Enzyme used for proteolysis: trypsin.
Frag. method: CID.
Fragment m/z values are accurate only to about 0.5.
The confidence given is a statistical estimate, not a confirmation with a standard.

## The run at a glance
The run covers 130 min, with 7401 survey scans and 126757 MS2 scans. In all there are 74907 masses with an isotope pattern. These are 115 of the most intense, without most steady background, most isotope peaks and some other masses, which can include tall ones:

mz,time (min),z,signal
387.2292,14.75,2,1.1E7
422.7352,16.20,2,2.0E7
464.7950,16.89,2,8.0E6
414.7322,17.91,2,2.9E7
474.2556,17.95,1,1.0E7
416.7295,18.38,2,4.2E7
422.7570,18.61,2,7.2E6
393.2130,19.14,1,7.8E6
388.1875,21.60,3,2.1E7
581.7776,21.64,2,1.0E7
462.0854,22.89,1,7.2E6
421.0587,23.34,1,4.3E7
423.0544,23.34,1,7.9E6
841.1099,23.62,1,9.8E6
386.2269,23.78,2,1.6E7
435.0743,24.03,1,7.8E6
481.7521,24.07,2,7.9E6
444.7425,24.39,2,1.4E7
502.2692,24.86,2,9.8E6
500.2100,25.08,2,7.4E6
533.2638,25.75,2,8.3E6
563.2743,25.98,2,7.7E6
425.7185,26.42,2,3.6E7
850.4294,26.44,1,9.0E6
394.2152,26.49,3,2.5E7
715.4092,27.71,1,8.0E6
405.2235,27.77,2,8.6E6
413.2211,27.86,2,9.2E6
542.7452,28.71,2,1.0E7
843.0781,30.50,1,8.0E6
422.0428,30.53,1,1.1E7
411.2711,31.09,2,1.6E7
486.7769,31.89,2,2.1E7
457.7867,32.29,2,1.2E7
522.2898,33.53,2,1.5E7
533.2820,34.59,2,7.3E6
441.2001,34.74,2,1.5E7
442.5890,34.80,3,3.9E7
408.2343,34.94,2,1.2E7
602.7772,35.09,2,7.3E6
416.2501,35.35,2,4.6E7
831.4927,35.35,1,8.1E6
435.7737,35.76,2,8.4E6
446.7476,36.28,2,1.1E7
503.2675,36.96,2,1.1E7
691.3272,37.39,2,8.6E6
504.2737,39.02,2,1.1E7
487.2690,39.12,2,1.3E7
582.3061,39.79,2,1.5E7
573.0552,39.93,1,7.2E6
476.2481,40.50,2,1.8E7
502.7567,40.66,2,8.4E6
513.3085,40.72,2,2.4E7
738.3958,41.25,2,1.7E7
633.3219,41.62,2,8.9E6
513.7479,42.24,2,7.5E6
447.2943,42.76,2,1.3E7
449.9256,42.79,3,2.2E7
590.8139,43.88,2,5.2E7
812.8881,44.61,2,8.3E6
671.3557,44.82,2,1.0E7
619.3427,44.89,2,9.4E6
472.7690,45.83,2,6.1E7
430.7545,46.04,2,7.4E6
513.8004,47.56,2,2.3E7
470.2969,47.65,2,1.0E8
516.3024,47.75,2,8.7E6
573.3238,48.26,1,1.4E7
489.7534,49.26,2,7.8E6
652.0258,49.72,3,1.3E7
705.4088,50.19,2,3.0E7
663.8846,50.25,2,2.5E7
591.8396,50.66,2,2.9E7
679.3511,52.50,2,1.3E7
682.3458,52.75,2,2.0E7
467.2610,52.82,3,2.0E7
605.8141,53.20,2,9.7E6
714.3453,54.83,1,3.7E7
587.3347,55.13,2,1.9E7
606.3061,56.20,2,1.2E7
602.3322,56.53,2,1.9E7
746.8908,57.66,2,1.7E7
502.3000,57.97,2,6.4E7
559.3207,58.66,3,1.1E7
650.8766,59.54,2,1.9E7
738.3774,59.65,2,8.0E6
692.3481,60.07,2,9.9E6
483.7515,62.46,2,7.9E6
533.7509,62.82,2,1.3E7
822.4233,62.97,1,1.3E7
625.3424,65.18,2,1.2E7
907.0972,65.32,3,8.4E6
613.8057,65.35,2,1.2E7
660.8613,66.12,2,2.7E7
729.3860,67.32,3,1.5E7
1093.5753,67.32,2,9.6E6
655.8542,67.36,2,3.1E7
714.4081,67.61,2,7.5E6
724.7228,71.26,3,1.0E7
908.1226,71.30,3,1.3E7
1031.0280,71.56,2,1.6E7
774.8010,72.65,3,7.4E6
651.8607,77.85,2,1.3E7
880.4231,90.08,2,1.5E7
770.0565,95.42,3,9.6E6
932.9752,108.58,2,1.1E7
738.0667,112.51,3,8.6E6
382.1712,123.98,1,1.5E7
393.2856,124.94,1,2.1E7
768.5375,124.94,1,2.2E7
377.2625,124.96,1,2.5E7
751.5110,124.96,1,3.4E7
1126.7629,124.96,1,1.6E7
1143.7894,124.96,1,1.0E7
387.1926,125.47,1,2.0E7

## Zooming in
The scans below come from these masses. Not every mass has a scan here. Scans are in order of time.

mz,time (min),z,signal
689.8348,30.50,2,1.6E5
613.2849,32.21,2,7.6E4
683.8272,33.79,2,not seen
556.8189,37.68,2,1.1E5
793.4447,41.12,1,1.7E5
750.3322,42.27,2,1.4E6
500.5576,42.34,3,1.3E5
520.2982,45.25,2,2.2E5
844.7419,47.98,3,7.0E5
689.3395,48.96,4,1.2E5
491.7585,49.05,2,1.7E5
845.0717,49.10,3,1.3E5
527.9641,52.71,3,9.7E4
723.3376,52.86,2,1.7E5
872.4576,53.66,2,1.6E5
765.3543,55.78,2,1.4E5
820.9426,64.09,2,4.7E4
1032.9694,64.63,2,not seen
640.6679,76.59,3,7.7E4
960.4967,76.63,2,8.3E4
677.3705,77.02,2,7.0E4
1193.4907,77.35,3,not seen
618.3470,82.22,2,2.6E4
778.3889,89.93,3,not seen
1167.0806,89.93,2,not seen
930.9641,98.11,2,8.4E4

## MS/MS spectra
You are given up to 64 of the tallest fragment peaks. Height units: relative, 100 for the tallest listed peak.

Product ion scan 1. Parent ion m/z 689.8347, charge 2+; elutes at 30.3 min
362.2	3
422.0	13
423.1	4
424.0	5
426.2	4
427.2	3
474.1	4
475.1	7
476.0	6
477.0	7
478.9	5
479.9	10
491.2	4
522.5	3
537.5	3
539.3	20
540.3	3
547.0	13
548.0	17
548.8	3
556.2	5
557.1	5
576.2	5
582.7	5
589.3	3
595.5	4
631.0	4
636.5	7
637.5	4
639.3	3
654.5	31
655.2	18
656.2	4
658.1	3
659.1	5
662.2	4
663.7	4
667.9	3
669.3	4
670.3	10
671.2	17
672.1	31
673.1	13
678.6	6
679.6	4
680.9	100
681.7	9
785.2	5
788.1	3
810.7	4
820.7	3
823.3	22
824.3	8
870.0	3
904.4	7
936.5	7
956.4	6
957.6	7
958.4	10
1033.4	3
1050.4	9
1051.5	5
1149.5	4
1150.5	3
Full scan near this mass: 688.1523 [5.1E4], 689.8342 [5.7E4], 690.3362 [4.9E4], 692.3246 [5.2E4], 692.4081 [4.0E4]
Peak labels: y(3) +SQK = 362.2, y(4) +E = 491.2, y(7) +MSN = 823.3, y(8) +L = 936.5, y(9) +N = 1050.4, y(10) +V = 1149.5, b(5) = 556.2, y(9)-NH3 = 1033.4, b(4)-NH3 = 426.2, b(5)-NH3 = 539.3, b(6)-H2O = 669.3, b(6)-NH3 = 670.3, p-H2O(2+) = 680.9, b(5)-NH3 M+1 = 540.3, y(7) M+1 = 824.3, y(9) M+1 = 1051.5, y(10) M+1 = 1150.5
Best hit: QTVNLMSNESQK (0.99)

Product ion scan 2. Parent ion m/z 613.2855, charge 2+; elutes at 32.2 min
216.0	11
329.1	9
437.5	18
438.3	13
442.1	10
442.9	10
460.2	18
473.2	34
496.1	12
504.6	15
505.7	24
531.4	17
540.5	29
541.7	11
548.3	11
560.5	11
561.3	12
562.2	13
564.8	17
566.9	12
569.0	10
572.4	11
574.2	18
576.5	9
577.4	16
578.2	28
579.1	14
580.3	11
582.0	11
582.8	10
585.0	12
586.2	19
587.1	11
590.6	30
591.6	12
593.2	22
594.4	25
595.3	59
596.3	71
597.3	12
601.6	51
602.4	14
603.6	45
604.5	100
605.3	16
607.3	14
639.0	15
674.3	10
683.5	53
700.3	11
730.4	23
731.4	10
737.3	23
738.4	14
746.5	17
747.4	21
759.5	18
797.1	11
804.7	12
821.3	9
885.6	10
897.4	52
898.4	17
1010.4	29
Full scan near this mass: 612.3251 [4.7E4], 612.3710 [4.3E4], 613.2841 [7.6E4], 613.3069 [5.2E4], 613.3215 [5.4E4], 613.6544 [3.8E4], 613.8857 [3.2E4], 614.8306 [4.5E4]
Peak labels: y(4) = 460.2, y(5) +N = 574.2, y(6) +Y = 737.3, y(7) +C(cam) = 897.4, y(8) +I = 1010.4, y(8)(2+) = 505.7, b(2) +TN = 216.0, b(3) +I = 329.1, p-H2O(2+) = 604.5, y(6) M+1 = 738.4, y(7) M+1 = 898.4
Best hit: TNIC(cam)YNAVDR (0.99)

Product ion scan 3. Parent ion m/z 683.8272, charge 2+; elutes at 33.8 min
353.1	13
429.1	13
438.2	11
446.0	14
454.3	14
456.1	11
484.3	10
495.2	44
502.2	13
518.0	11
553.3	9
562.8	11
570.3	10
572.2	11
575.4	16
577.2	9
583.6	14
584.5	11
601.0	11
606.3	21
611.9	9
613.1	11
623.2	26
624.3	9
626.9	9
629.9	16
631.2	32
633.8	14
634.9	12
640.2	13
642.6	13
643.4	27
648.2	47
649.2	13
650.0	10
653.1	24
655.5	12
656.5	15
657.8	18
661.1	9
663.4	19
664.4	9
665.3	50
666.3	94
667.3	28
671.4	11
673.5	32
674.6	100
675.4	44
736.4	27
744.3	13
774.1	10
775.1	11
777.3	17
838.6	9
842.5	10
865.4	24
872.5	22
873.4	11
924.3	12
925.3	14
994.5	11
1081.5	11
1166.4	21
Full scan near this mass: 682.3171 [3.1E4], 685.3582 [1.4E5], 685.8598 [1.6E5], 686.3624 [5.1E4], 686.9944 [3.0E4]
Peak labels: y(3) +YQK = 438.2, y(4) +G = 495.2, y(5) +Q = 623.2, y(6) +I = 736.4, y(7) +E = 865.4, y(8) +E = 994.5, y(9) +S = 1081.5, b(5) = 502.2, b(6) +E = 631.2, b(7) +I = 744.3, b(8) +Q = 872.5, y(5)-NH3 = 606.3, b(5)-H2O = 484.3, b(6)-H2O = 613.1, p-H2O(2+) = 674.6, y(5) M+1 = 624.3, b(8) M+1 = 873.4
Best hit: LGDSEEIQGYQK (0.99)

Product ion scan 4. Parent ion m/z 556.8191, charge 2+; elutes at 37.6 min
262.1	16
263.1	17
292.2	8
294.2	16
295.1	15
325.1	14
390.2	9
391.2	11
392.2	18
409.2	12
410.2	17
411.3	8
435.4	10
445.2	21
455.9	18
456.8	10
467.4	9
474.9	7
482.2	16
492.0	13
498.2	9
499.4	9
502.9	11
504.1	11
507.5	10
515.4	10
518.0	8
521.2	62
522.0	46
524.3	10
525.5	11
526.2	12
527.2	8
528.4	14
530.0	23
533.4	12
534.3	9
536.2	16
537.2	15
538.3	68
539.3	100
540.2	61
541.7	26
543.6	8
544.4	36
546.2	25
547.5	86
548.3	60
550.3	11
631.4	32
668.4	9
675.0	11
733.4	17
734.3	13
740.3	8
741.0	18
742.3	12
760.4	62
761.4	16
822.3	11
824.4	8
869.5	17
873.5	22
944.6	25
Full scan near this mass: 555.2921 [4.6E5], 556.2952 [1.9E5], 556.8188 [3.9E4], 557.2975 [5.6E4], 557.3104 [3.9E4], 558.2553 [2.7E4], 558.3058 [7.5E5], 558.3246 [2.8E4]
Peak labels: y(4) = 445.2, y(5) +V = 544.4, y(6) +S = 631.4, y(7) +E = 760.4, y(8) +I = 873.5, y(9) +A = 944.6, y(10)(2+) +P = 521.2, b(5) = 482.2, b(7) +SV = 668.4, a(4) = 325.1, p-H2O(2+) = 547.5, y(7) M+1 = 761.4
Best hit: APAIESVGLQK (0.99)

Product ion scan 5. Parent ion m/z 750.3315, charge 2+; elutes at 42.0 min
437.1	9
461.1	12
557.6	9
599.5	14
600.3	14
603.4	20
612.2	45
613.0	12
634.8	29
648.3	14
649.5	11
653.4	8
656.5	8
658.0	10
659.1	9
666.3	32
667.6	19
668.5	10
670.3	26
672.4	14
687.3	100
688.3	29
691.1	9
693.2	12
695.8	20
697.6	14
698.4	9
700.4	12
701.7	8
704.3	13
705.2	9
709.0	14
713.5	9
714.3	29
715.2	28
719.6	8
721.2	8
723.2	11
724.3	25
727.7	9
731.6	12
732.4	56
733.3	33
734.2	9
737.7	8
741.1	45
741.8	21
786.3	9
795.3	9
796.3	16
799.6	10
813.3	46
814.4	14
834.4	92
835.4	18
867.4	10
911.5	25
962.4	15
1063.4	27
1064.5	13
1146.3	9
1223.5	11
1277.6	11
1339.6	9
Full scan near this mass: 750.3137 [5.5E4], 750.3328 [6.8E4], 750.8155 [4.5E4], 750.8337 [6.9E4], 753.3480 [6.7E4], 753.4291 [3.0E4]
Peak labels: y(4) = 461.1, y(6) +PE = 687.3, y(7) +F = 834.4, y(8) +Q = 962.4, y(9) +T = 1063.4, y(10) +C(cam) = 1223.5, y(10)(2+) = 612.2, b(3) +YLC(cam) = 437.1, b(5) +TQ = 666.3, b(6) +F = 813.3, b(5)-H2O = 648.3, b(6)-H2O = 795.3, b(6)-NH3 = 796.3, p-H2O(2+) = 741.1, y(6) M+1 = 688.3, b(6) M+1 = 814.4, y(7) M+1 = 835.4, y(9) M+1 = 1064.5
Best hit: YLC(cam)TQFPEDGNR (0.99)

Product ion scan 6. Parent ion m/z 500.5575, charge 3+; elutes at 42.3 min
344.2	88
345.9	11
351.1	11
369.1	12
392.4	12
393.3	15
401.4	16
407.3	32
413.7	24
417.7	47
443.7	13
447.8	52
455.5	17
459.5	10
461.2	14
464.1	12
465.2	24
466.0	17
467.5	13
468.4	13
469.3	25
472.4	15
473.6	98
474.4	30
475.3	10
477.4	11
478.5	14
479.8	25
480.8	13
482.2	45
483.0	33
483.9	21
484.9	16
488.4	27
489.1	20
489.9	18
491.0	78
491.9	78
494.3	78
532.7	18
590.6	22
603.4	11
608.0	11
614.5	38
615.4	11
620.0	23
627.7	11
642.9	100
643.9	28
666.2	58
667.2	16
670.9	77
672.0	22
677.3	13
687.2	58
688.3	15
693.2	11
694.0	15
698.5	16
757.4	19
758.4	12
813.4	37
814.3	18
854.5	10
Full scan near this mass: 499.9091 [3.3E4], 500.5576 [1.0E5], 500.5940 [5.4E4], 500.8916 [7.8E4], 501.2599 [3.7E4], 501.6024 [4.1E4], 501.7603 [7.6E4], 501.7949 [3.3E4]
The same neutral mass as scan 5, at another charge and at about the same time. The peaks in common include scan 5's b(5), b(6), y(4) and y(6).
Peak labels: y(3) +GNR = 345.9, y(4) +D = 461.2, y(6) +PE = 687.2, y(6)(2+) = 344.2, y(7)(2+) +F = 417.7, y(8)(2+) +Q = 482.2, b(5) = 666.2, b(6) +F = 813.4, b(6)(2+) = 407.3, b(5) M+1 = 667.2, y(6) M+1 = 688.3, b(6) M+1 = 814.3
Best hit: YLC(cam)TQFPEDGNR (0.99)

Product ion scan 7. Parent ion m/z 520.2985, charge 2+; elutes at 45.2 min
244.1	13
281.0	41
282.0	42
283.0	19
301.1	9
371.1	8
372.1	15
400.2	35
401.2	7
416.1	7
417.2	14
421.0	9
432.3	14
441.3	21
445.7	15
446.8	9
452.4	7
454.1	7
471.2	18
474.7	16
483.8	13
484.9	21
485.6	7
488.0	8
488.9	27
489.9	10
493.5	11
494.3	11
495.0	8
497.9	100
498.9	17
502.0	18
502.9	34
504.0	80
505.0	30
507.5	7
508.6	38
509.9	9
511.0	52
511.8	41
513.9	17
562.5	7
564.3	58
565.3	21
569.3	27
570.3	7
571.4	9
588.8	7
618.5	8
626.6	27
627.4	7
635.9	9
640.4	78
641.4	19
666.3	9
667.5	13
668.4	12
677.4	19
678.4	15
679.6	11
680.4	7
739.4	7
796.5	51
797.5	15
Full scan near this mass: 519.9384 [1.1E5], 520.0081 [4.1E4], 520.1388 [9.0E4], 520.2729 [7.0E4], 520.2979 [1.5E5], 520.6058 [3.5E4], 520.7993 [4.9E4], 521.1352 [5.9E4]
Peak labels: y(5) = 569.3, y(6) +A = 640.4, y(7) +V = 739.4, y(8) +G = 796.5, b(2) +DQ = 244.1, b(3) +G = 301.1, b(4) +V = 400.2, b(5) +A = 471.2, b(5)-NH3 = 454.1, a(4) = 372.1, p-H2O(2+) = 511.0, y(5) M+1 = 570.3, y(6) M+1 = 641.4, y(8) M+1 = 797.5
Best hit: DQGVAPALLR (0.99)

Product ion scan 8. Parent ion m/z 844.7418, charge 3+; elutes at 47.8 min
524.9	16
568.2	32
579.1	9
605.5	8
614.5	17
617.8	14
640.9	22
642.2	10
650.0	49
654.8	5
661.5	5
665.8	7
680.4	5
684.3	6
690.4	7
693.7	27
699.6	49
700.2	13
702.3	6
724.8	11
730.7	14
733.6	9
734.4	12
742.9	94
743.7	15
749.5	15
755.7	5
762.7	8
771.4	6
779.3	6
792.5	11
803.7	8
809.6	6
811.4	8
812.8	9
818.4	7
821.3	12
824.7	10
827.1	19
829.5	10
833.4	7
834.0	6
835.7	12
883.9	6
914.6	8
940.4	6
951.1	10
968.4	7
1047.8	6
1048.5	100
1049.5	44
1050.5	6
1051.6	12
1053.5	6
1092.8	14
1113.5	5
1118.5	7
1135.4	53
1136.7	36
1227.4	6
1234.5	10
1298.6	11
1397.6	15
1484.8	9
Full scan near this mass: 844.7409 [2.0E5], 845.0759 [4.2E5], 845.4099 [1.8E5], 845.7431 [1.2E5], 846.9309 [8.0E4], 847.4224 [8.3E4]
Peak labels: y(6) = 579.1, y(8) +SL = 779.3, y(10) +DG = 951.1, y(11) +P = 1048.5, y(11)(2+) = 524.9, y(12) +S = 1135.4, y(12)(2+) = 568.2, y(13) +V = 1234.5, y(13)(2+) = 617.8, b(13) = 1227.4, b(13)(2+) = 614.5, b(14) +A = 1298.6, b(14)(2+) = 650.0, b(15) +V = 1397.6, b(15)(2+) = 699.6, b(16) +S = 1484.8, b(16)(2+) = 742.9, b(23)(2+) = 1092.8, b(24)(2+) +S = 1136.7, y(9)-H2O = 818.4, y(12)-NH3 = 1118.5, b(14)-H2O(2+) = 640.9, b(15)-H2O(2+) = 690.4, b(21)-H2O(2+) = 968.4, y(11) M+1 = 1049.5
Best hit: STLAGHGGYVNAVAVSPDGSLC(cam)ASGGK (0.90)

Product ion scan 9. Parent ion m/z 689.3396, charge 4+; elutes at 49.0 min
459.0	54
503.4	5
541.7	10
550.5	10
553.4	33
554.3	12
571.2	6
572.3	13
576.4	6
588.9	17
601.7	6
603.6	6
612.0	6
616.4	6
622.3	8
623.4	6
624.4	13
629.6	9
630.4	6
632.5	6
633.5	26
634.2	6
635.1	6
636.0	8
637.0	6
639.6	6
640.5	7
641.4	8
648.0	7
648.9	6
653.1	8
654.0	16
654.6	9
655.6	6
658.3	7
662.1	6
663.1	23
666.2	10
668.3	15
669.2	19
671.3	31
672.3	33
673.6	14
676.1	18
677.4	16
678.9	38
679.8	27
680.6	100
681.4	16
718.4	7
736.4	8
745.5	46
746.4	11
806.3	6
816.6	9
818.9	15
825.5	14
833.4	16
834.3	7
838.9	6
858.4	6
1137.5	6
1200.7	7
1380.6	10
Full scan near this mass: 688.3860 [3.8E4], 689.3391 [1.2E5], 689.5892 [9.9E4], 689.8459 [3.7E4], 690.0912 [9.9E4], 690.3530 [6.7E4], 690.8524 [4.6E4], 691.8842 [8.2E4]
Peak labels: y(5) = 571.2, y(6) +P = 668.3, y(11)(2+) = 588.9, y(12)(2+) +T = 639.6, y(13)(3+) +P = 459.0, y(14)(2+) +D = 745.5, y(15)(2+) +F = 818.9, y(18)(3+) +PST = 641.4, b(6) = 718.4, b(7) +D = 833.4, b(11)(2+) = 633.5, b(12) +D = 1380.6, b(15)(2+) +PTA = 825.5, y(13)-H2O(2+) = 678.9, y(14)-H2O(2+) = 736.4, y(10)(2+) or y(5)-H2O = 553.4, b(7) M+1 = 834.3
Best hit: KLPTDYDPSTFDPTAPPSRPPPSDR (0.90)

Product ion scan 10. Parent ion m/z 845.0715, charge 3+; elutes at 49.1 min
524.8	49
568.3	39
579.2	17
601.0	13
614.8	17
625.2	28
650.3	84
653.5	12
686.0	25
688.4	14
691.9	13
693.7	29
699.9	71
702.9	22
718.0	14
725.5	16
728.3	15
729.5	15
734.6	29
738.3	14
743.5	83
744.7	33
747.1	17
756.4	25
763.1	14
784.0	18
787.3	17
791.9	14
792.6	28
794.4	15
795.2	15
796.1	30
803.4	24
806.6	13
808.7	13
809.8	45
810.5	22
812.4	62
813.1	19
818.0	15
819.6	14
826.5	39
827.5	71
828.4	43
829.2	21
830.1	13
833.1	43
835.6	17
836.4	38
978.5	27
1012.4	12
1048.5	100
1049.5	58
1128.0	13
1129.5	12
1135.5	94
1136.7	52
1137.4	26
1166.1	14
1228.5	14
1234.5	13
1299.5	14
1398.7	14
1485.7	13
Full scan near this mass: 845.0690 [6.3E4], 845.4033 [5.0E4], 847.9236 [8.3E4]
Relative to scan 8, the neutral mass is about 0.99 Da heavier. Shared peaks include that scan's b(14)(2+), b(15)(2+), y(6), y(11), y(11)(2+), y(12), y(12)(2+) and y(13).
Peak labels: y(6) = 579.2, y(9) +GSL = 836.4, y(11) +PD = 1048.5, y(11)(2+) = 524.8, y(12) +S = 1135.5, y(12)(2+) = 568.3, y(13) +V = 1234.5, y(14)(2+) +A = 653.5, y(15)(2+) +V = 702.9, y(16)(2+) +A = 738.3, y(17)(2+) +N(deam) = 796.1, b(12) = 1129.5, b(13) +V = 1228.5, b(13)(2+) = 614.8, b(14) +A = 1299.5, b(14)(2+) = 650.3, b(15) +V = 1398.7, b(15)(2+) = 699.9, b(16) +S = 1485.7, b(16)(2+) = 743.5, b(17)(2+) +P = 791.9, b(21)(2+) = 978.5, b(9)-H2O = 826.5, b(24)-H2O(2+) = 1128.0, y(11) M+1 = 1049.5, y(12) M+1 = 1136.7
Best hit: STLAGHGGYVN(deam)AVAVSPDGSLC(cam)ASGGK (0.75); or something else (0.25)

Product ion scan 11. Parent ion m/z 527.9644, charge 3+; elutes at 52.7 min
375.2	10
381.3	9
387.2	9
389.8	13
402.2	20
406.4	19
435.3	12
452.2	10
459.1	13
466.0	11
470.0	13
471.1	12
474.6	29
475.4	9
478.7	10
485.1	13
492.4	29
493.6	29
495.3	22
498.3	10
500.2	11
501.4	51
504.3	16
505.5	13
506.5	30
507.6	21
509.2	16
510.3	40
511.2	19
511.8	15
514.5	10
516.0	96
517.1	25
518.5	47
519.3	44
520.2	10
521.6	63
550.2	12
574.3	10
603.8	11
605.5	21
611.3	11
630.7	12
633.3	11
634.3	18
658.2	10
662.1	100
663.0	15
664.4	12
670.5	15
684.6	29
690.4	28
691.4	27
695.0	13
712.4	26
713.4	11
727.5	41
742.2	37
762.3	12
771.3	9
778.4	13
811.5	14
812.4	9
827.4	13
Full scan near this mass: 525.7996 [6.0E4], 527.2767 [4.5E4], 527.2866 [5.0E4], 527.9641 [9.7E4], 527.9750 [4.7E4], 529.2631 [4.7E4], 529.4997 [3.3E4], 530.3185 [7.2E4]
Peak labels: y(4) = 498.3, y(5) +I = 611.3, y(6) +T = 712.4, y(7) +V = 811.5, y(7)(2+) = 406.4, y(11)(2+) = 605.5, y(13)(2+) +C(cam)L = 742.2, b(6) = 658.2, b(7) +L = 771.3, y(12)(2+) or b(12)(2+) = 662.1, y(6) M+1 = 713.4, y(7) M+1 = 812.4
Best hit: VC(cam)LNNGLVTITHLK (0.99)

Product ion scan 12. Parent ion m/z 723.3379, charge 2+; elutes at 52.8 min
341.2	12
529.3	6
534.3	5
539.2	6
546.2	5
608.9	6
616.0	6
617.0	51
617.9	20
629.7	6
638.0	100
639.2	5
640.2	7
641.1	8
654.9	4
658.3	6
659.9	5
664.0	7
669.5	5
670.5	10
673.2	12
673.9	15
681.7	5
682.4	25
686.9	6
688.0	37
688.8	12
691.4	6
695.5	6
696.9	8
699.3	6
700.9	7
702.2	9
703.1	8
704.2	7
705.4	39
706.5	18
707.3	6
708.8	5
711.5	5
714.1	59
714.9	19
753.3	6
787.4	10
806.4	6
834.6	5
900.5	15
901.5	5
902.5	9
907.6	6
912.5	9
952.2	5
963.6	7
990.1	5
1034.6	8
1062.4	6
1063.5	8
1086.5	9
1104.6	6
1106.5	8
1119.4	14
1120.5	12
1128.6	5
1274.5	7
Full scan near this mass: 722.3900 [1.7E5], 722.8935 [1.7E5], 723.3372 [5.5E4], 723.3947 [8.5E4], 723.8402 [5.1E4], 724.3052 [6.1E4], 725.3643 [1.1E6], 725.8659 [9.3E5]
Peak labels: y(5) = 539.2, y(6) +T = 640.2, y(7) +L = 753.3, y(8) +F = 900.5, y(9) +Y = 1063.5, y(11) +PN = 1274.5, y(11)(2+) = 638.0, b(5) = 546.2, b(7) +FL = 806.4, b(8) +T = 907.6, b(5)-NH3 = 529.3, p-H2O(2+) = 714.1, y(8) M+1 = 901.5
Best hit: GNPNYFLTYGN(deam)GK (0.85); or something else (0.15)

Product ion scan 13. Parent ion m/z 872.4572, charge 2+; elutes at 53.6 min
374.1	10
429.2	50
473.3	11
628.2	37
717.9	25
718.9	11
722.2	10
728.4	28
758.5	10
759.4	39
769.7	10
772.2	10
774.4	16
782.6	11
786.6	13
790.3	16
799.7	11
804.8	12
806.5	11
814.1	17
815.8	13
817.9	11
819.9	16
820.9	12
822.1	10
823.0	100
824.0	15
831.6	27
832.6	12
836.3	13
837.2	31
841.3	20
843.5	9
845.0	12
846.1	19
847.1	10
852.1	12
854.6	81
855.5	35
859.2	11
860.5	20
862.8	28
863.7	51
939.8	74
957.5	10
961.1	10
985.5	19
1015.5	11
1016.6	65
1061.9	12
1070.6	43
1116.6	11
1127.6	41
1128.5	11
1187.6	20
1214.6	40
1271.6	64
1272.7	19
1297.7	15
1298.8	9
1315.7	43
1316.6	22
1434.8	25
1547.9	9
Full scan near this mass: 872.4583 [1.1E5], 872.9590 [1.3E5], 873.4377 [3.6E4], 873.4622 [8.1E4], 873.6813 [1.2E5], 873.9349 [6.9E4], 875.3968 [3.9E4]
Peak labels: y(5) = 429.2, y(7) +AQ = 628.2, y(8) +M = 759.4, y(11) +PTL = 1070.6, y(12) +G = 1127.6, y(13) +S = 1214.6, y(14) +G = 1271.6, y(15) +Y = 1434.8, y(15)(2+) = 717.9, y(16) +L = 1547.9, y(16)(2+) = 774.4, y(17)(2+) +P = 823.0, b(4) = 473.3, b(10) = 985.5, b(11) +M = 1116.6, b(12) +A = 1187.6, b(13) +Q = 1315.7, b(13)-H2O = 1297.7, p-H2O(2+) = 863.7, y(12) M+1 = 1128.5, y(14) M+1 = 1272.7, b(13)-H2O M+1 = 1298.8, b(13) M+1 = 1316.6
Best hit: VPLYGSGPTLMAQPAGGK (0.99)

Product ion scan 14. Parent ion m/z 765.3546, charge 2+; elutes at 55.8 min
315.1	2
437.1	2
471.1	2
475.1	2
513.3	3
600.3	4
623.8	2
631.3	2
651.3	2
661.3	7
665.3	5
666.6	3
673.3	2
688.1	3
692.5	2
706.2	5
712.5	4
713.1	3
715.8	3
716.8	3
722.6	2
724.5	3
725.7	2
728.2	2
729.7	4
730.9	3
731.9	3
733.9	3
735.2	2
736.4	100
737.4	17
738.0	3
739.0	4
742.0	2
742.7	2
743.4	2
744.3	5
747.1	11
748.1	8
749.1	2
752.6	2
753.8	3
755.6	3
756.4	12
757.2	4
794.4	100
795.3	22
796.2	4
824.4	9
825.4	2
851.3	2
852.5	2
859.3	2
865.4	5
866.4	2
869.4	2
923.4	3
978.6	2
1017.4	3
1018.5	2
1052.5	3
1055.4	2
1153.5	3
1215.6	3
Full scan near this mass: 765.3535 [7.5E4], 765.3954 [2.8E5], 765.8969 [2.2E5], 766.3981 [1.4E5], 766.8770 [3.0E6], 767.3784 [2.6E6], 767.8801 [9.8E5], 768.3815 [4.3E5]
Peak labels: y(4) = 475.1, y(5) +W = 661.3, y(6) +Y = 824.4, y(7) +V = 923.4, y(8) +E = 1052.5, y(9) +T = 1153.5, b(7) = 706.2, b(8) +Y = 869.4, b(9) +W = 1055.4, p-H2O(2+) = 756.4, y(6) M+1 = 825.4
Best hit: AGTFTEVYWNDAR (0.90)

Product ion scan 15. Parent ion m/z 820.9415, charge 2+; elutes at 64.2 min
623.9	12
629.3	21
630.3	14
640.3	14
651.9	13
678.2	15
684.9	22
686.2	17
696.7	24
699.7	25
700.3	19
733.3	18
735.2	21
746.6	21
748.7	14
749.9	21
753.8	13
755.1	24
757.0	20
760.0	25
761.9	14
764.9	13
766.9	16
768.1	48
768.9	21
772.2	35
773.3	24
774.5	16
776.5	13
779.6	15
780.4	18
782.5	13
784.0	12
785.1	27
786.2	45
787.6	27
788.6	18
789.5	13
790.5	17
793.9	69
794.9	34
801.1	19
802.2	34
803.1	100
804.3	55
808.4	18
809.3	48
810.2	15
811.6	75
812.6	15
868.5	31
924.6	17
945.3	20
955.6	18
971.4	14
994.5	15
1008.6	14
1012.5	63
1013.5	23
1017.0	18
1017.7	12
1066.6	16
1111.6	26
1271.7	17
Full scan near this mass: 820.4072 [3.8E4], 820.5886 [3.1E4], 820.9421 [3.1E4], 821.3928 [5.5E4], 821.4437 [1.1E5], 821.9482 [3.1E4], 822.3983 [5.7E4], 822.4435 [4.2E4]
Peak labels: y(8) = 868.5, y(9) +S = 955.6, y(10) +G = 1012.5, y(11) +V = 1111.6, y(12) +C(cam) = 1271.7, y(15)(2+) +IGA = 757.0, b(7) = 629.3, y(6) or y(14)(2+) = 700.3, p-H2O(2+) = 811.6, y(10) M+1 = 1013.5
Best hit: GAIGAC(cam)VGSPADLALIR (0.75); or something else (0.25)

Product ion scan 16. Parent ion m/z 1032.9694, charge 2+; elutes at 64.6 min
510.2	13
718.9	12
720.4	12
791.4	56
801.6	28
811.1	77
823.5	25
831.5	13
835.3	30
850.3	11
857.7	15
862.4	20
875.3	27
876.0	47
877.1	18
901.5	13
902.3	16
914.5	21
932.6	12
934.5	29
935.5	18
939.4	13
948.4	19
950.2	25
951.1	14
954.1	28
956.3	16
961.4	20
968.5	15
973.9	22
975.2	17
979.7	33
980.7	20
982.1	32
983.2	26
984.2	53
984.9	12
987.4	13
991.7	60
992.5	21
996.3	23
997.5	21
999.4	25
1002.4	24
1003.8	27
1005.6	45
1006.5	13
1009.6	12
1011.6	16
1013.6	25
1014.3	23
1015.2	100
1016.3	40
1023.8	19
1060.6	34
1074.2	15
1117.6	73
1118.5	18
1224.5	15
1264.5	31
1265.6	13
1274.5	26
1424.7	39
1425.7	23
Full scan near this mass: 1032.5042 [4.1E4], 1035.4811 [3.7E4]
Peak labels: y(4) = 510.2, y(7) +PLA = 791.4, y(8) +A = 862.4, y(10) +PT = 1060.6, y(11) +G = 1117.6, y(12) +F = 1264.5, y(13) +C(cam) = 1424.7, y(15)(2+) +PV = 811.1, y(18)(2+) +GEE = 968.5, b(8) = 948.4, b(9) +G = 1005.6, b(12) +PTA = 1274.5, b(9)-H2O = 987.4, b(9) M+1 = 1006.5, y(11) M+1 = 1118.5, y(12) M+1 = 1265.6, y(13) M+1 = 1425.7
Best hit: EGEEPVC(cam)FGPTAPLADYGR (0.99)

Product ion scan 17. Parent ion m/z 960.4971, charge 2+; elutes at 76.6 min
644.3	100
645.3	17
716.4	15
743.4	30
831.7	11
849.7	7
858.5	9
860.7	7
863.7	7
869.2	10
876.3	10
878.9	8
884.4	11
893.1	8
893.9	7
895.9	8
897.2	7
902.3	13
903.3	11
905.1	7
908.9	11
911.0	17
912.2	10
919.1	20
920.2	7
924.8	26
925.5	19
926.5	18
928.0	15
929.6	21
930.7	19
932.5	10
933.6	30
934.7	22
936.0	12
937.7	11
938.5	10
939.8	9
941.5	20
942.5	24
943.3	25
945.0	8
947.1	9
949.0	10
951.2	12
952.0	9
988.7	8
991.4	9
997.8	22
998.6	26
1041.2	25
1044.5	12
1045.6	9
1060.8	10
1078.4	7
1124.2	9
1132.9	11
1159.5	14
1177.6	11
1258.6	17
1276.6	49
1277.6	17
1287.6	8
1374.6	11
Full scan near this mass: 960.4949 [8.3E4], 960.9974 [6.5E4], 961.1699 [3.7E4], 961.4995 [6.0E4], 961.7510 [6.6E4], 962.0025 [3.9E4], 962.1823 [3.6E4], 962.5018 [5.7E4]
Peak labels: y(6) = 644.3, y(7) +V = 743.4, y(9) +SV = 929.6, y(10) +D = 1044.5, y(13) +GDA = 1287.6, y(14) +S = 1374.6, b(8) = 876.3, b(9) +D = 991.4, b(10) +S = 1078.4, b(11) +V = 1177.6, b(12) +V = 1276.6, b(8)-H2O = 858.5, b(11)-H2O = 1159.5, b(12)-H2O = 1258.6, y(6) M+1 = 645.3, y(10) M+1 = 1045.6, b(12) M+1 = 1277.6
Best hit: IWVFSGDADSVVPLTGTR (0.90)

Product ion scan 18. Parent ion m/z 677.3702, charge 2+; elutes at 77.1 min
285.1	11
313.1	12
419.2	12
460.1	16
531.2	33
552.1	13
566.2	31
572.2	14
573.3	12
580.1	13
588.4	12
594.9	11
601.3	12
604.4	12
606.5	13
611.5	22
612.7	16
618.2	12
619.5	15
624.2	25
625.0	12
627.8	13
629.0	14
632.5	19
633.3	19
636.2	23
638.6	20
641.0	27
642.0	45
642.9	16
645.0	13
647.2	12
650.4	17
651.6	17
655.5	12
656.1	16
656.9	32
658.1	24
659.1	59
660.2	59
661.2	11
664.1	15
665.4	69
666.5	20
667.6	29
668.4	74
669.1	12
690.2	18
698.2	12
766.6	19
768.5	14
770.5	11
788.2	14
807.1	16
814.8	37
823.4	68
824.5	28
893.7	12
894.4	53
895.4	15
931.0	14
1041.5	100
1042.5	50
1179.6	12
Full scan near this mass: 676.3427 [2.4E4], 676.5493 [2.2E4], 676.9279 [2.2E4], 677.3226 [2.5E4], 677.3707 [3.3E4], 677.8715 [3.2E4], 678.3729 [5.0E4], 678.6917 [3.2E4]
Peak labels: y(3) +LMR = 419.2, y(4) +F = 566.2, y(7) +GSI = 823.4, y(8) +A = 894.4, y(9) +F = 1041.5, y(11)(2+) +GI = 606.5, y(12)(2+) +A = 642.0, b(4) = 313.1, b(5) +F = 460.1, b(6) +A = 531.2, b(7) +G = 588.4, b(12) = 1179.6, a(4) = 285.1, p-H2O(2+) = 668.4, y(7) M+1 = 824.5, y(8) M+1 = 895.4, y(9) M+1 = 1042.5
Best hit: AAGIFAGSIFLMR (0.99)

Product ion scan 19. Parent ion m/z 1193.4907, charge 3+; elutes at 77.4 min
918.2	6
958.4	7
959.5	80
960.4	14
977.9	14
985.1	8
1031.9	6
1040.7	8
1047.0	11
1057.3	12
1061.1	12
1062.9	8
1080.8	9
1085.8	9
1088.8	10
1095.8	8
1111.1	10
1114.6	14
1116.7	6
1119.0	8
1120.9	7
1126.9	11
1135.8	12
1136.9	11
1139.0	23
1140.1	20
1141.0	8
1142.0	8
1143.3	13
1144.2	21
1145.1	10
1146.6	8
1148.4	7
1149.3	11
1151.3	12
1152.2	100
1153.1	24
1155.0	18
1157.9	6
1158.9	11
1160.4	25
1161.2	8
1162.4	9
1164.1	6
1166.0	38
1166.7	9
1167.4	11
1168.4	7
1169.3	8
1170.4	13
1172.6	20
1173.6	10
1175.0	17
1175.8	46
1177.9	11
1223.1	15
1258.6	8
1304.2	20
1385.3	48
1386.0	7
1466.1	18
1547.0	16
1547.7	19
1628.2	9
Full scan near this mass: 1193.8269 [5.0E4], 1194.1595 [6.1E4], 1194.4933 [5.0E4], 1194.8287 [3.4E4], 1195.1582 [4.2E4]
Peak labels: no assignments
Best hit: no reliable match

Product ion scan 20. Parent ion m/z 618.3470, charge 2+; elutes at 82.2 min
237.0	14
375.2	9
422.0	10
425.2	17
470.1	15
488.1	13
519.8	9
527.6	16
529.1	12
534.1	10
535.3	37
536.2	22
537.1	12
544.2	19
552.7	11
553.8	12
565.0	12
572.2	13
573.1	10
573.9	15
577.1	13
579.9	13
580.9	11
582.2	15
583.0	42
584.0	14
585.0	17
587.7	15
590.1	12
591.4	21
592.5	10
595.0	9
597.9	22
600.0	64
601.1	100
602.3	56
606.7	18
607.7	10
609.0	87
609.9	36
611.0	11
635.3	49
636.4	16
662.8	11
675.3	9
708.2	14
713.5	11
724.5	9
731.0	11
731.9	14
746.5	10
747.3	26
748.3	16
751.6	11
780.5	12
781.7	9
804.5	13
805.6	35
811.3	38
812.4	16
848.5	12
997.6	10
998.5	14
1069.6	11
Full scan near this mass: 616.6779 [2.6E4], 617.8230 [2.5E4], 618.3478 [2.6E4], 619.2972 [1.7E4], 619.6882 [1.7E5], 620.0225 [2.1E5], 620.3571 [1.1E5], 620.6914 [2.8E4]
Peak labels: y(5) = 601.1, y(7) +PL = 811.3, b(4) = 425.2, b(6) +PL = 635.3, p-H2O(2+) = 609.0, b(6) M+1 = 636.4, y(7) M+1 = 812.4
Best hit: TLPLPLPLQED (0.35); or TLPLPLLPQED (0.20); or something else (0.45)

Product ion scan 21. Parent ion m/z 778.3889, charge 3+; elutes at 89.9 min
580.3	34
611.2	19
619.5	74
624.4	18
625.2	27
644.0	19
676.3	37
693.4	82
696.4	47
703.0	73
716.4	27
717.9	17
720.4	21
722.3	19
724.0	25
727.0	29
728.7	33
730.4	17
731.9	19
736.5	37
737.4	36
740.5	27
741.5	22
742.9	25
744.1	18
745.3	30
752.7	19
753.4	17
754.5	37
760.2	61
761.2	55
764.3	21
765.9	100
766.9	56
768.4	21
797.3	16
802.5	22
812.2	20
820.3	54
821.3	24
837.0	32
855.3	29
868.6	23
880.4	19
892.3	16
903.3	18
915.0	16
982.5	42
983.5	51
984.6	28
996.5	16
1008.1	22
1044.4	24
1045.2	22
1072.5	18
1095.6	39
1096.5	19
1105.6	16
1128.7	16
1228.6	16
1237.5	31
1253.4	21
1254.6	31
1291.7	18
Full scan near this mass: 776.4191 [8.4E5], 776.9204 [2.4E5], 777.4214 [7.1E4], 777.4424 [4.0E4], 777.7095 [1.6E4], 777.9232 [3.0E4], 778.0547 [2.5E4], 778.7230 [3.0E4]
Peak labels: y(4) = 580.3, y(5) +I = 693.4, y(6) +A = 764.3, y(10) = 1237.5, y(10)(2+) = 619.5, y(11)(2+) +L = 676.3, y(12)(2+) +E = 740.5, b(5) = 625.2, b(6) +E = 754.5, b(8) +VE = 982.5, b(9) +L = 1095.6, b(11) +PV = 1291.7, b(14)(2+) +YNA = 820.3, b(9) M+1 = 1096.5
Best hit: YFNTVEVELPVYNAIEEFR via the M+1 peak (0.99)

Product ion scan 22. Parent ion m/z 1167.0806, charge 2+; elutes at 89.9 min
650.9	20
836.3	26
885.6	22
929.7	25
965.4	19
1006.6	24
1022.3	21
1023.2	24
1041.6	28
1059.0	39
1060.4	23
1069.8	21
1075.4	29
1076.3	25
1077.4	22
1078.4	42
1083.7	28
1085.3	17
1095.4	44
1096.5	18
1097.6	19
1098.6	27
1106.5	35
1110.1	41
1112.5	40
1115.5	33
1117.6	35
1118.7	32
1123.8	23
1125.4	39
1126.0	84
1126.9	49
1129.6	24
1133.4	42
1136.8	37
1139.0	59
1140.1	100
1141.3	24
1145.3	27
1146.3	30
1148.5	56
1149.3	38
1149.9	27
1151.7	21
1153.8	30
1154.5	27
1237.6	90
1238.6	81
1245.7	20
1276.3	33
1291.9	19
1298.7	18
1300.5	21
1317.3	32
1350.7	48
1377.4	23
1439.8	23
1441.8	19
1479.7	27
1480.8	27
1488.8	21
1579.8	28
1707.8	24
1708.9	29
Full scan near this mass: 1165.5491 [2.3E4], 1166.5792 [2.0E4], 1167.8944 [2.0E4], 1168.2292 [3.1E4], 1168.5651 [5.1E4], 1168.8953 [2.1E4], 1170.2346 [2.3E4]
Peak labels: y(8) = 1041.6, y(10) +PV = 1237.6, y(11) +L = 1350.7, y(12) +E = 1479.7, y(14) +EV = 1707.8, b(9) = 1095.4, b(7)-NH3 = 836.3, b(8)-NH3 = 965.4, b(9) M+1 = 1096.5, y(10) M+1 = 1238.6, y(12) M+1 = 1480.8, y(14) M+1 = 1708.9
Best hit: YFNTVEVELPVYNAIEEFR via the M+1 peak (0.85); or something else (0.15)

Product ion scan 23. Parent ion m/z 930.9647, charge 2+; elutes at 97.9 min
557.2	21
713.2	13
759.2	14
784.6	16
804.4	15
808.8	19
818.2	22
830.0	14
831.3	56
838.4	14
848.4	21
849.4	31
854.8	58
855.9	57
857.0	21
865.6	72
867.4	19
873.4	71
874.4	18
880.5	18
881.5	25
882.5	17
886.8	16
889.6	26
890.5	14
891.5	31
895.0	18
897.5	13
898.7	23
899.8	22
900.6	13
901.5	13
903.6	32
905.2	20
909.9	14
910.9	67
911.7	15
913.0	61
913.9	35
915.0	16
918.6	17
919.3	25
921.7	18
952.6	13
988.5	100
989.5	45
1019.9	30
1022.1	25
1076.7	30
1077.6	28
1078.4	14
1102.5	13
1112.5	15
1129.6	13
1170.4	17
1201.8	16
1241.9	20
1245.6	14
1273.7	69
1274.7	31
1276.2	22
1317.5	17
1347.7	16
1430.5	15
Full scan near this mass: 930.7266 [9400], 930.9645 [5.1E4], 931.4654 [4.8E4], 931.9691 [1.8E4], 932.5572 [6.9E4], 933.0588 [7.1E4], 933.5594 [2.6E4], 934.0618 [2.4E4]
Peak labels: y(8) = 891.5, y(9) +P = 988.5, y(10) +N = 1102.5, y(13) +ASS = 1347.7, b(8) = 759.2, b(9) +N = 873.4, b(12) +PEA = 1170.4, b(13) +F = 1317.5, b(14) +L = 1430.5, a(6) = 557.2, b(9) M+1 = 874.4, y(9) M+1 = 989.5
Best hit: AELAEASSNPEAFLLDAL (0.85); or something else (0.15)

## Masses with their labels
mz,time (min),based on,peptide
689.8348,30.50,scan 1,QTVNLMSNESQK
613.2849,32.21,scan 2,TNIC(cam)YNAVDR
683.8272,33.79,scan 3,LGDSEEIQGYQK
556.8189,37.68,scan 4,APAIESVGLQK
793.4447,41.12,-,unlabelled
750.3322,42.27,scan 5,YLC(cam)TQFPEDGNR
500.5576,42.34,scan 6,YLC(cam)TQFPEDGNR
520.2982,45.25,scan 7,DQGVAPALLR
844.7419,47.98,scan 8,STLAGHGGYVNAVAVSPDGSLC(cam)ASGGK
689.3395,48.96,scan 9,KLPTDYDPSTFDPTAPPSRPPPSDR
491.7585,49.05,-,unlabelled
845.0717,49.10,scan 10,STLAGHGGYVN(deam)AVAVSPDGSLC(cam)ASGGK (uncertain)
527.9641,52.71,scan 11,VC(cam)LNNGLVTITHLK
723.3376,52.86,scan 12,GNPNYFLTYGN(deam)GK
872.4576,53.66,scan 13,VPLYGSGPTLMAQPAGGK
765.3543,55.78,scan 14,AGTFTEVYWNDAR
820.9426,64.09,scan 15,GAIGAC(cam)VGSPADLALIR (uncertain)
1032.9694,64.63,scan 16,EGEEPVC(cam)FGPTAPLADYGR
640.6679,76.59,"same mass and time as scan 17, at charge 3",IWVFSGDADSVVPLTGTR
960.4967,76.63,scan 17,IWVFSGDADSVVPLTGTR
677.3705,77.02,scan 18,AAGIFAGSIFLMR
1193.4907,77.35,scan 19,unlabelled
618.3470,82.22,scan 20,TLPLPLPLQED (only a guess)
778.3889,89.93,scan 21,YFNTVEVELPVYNAIEEFR via the M+1 peak
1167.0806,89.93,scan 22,YFNTVEVELPVYNAIEEFR via the M+1 peak
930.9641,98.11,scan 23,AELAEASSNPEAFLLDAL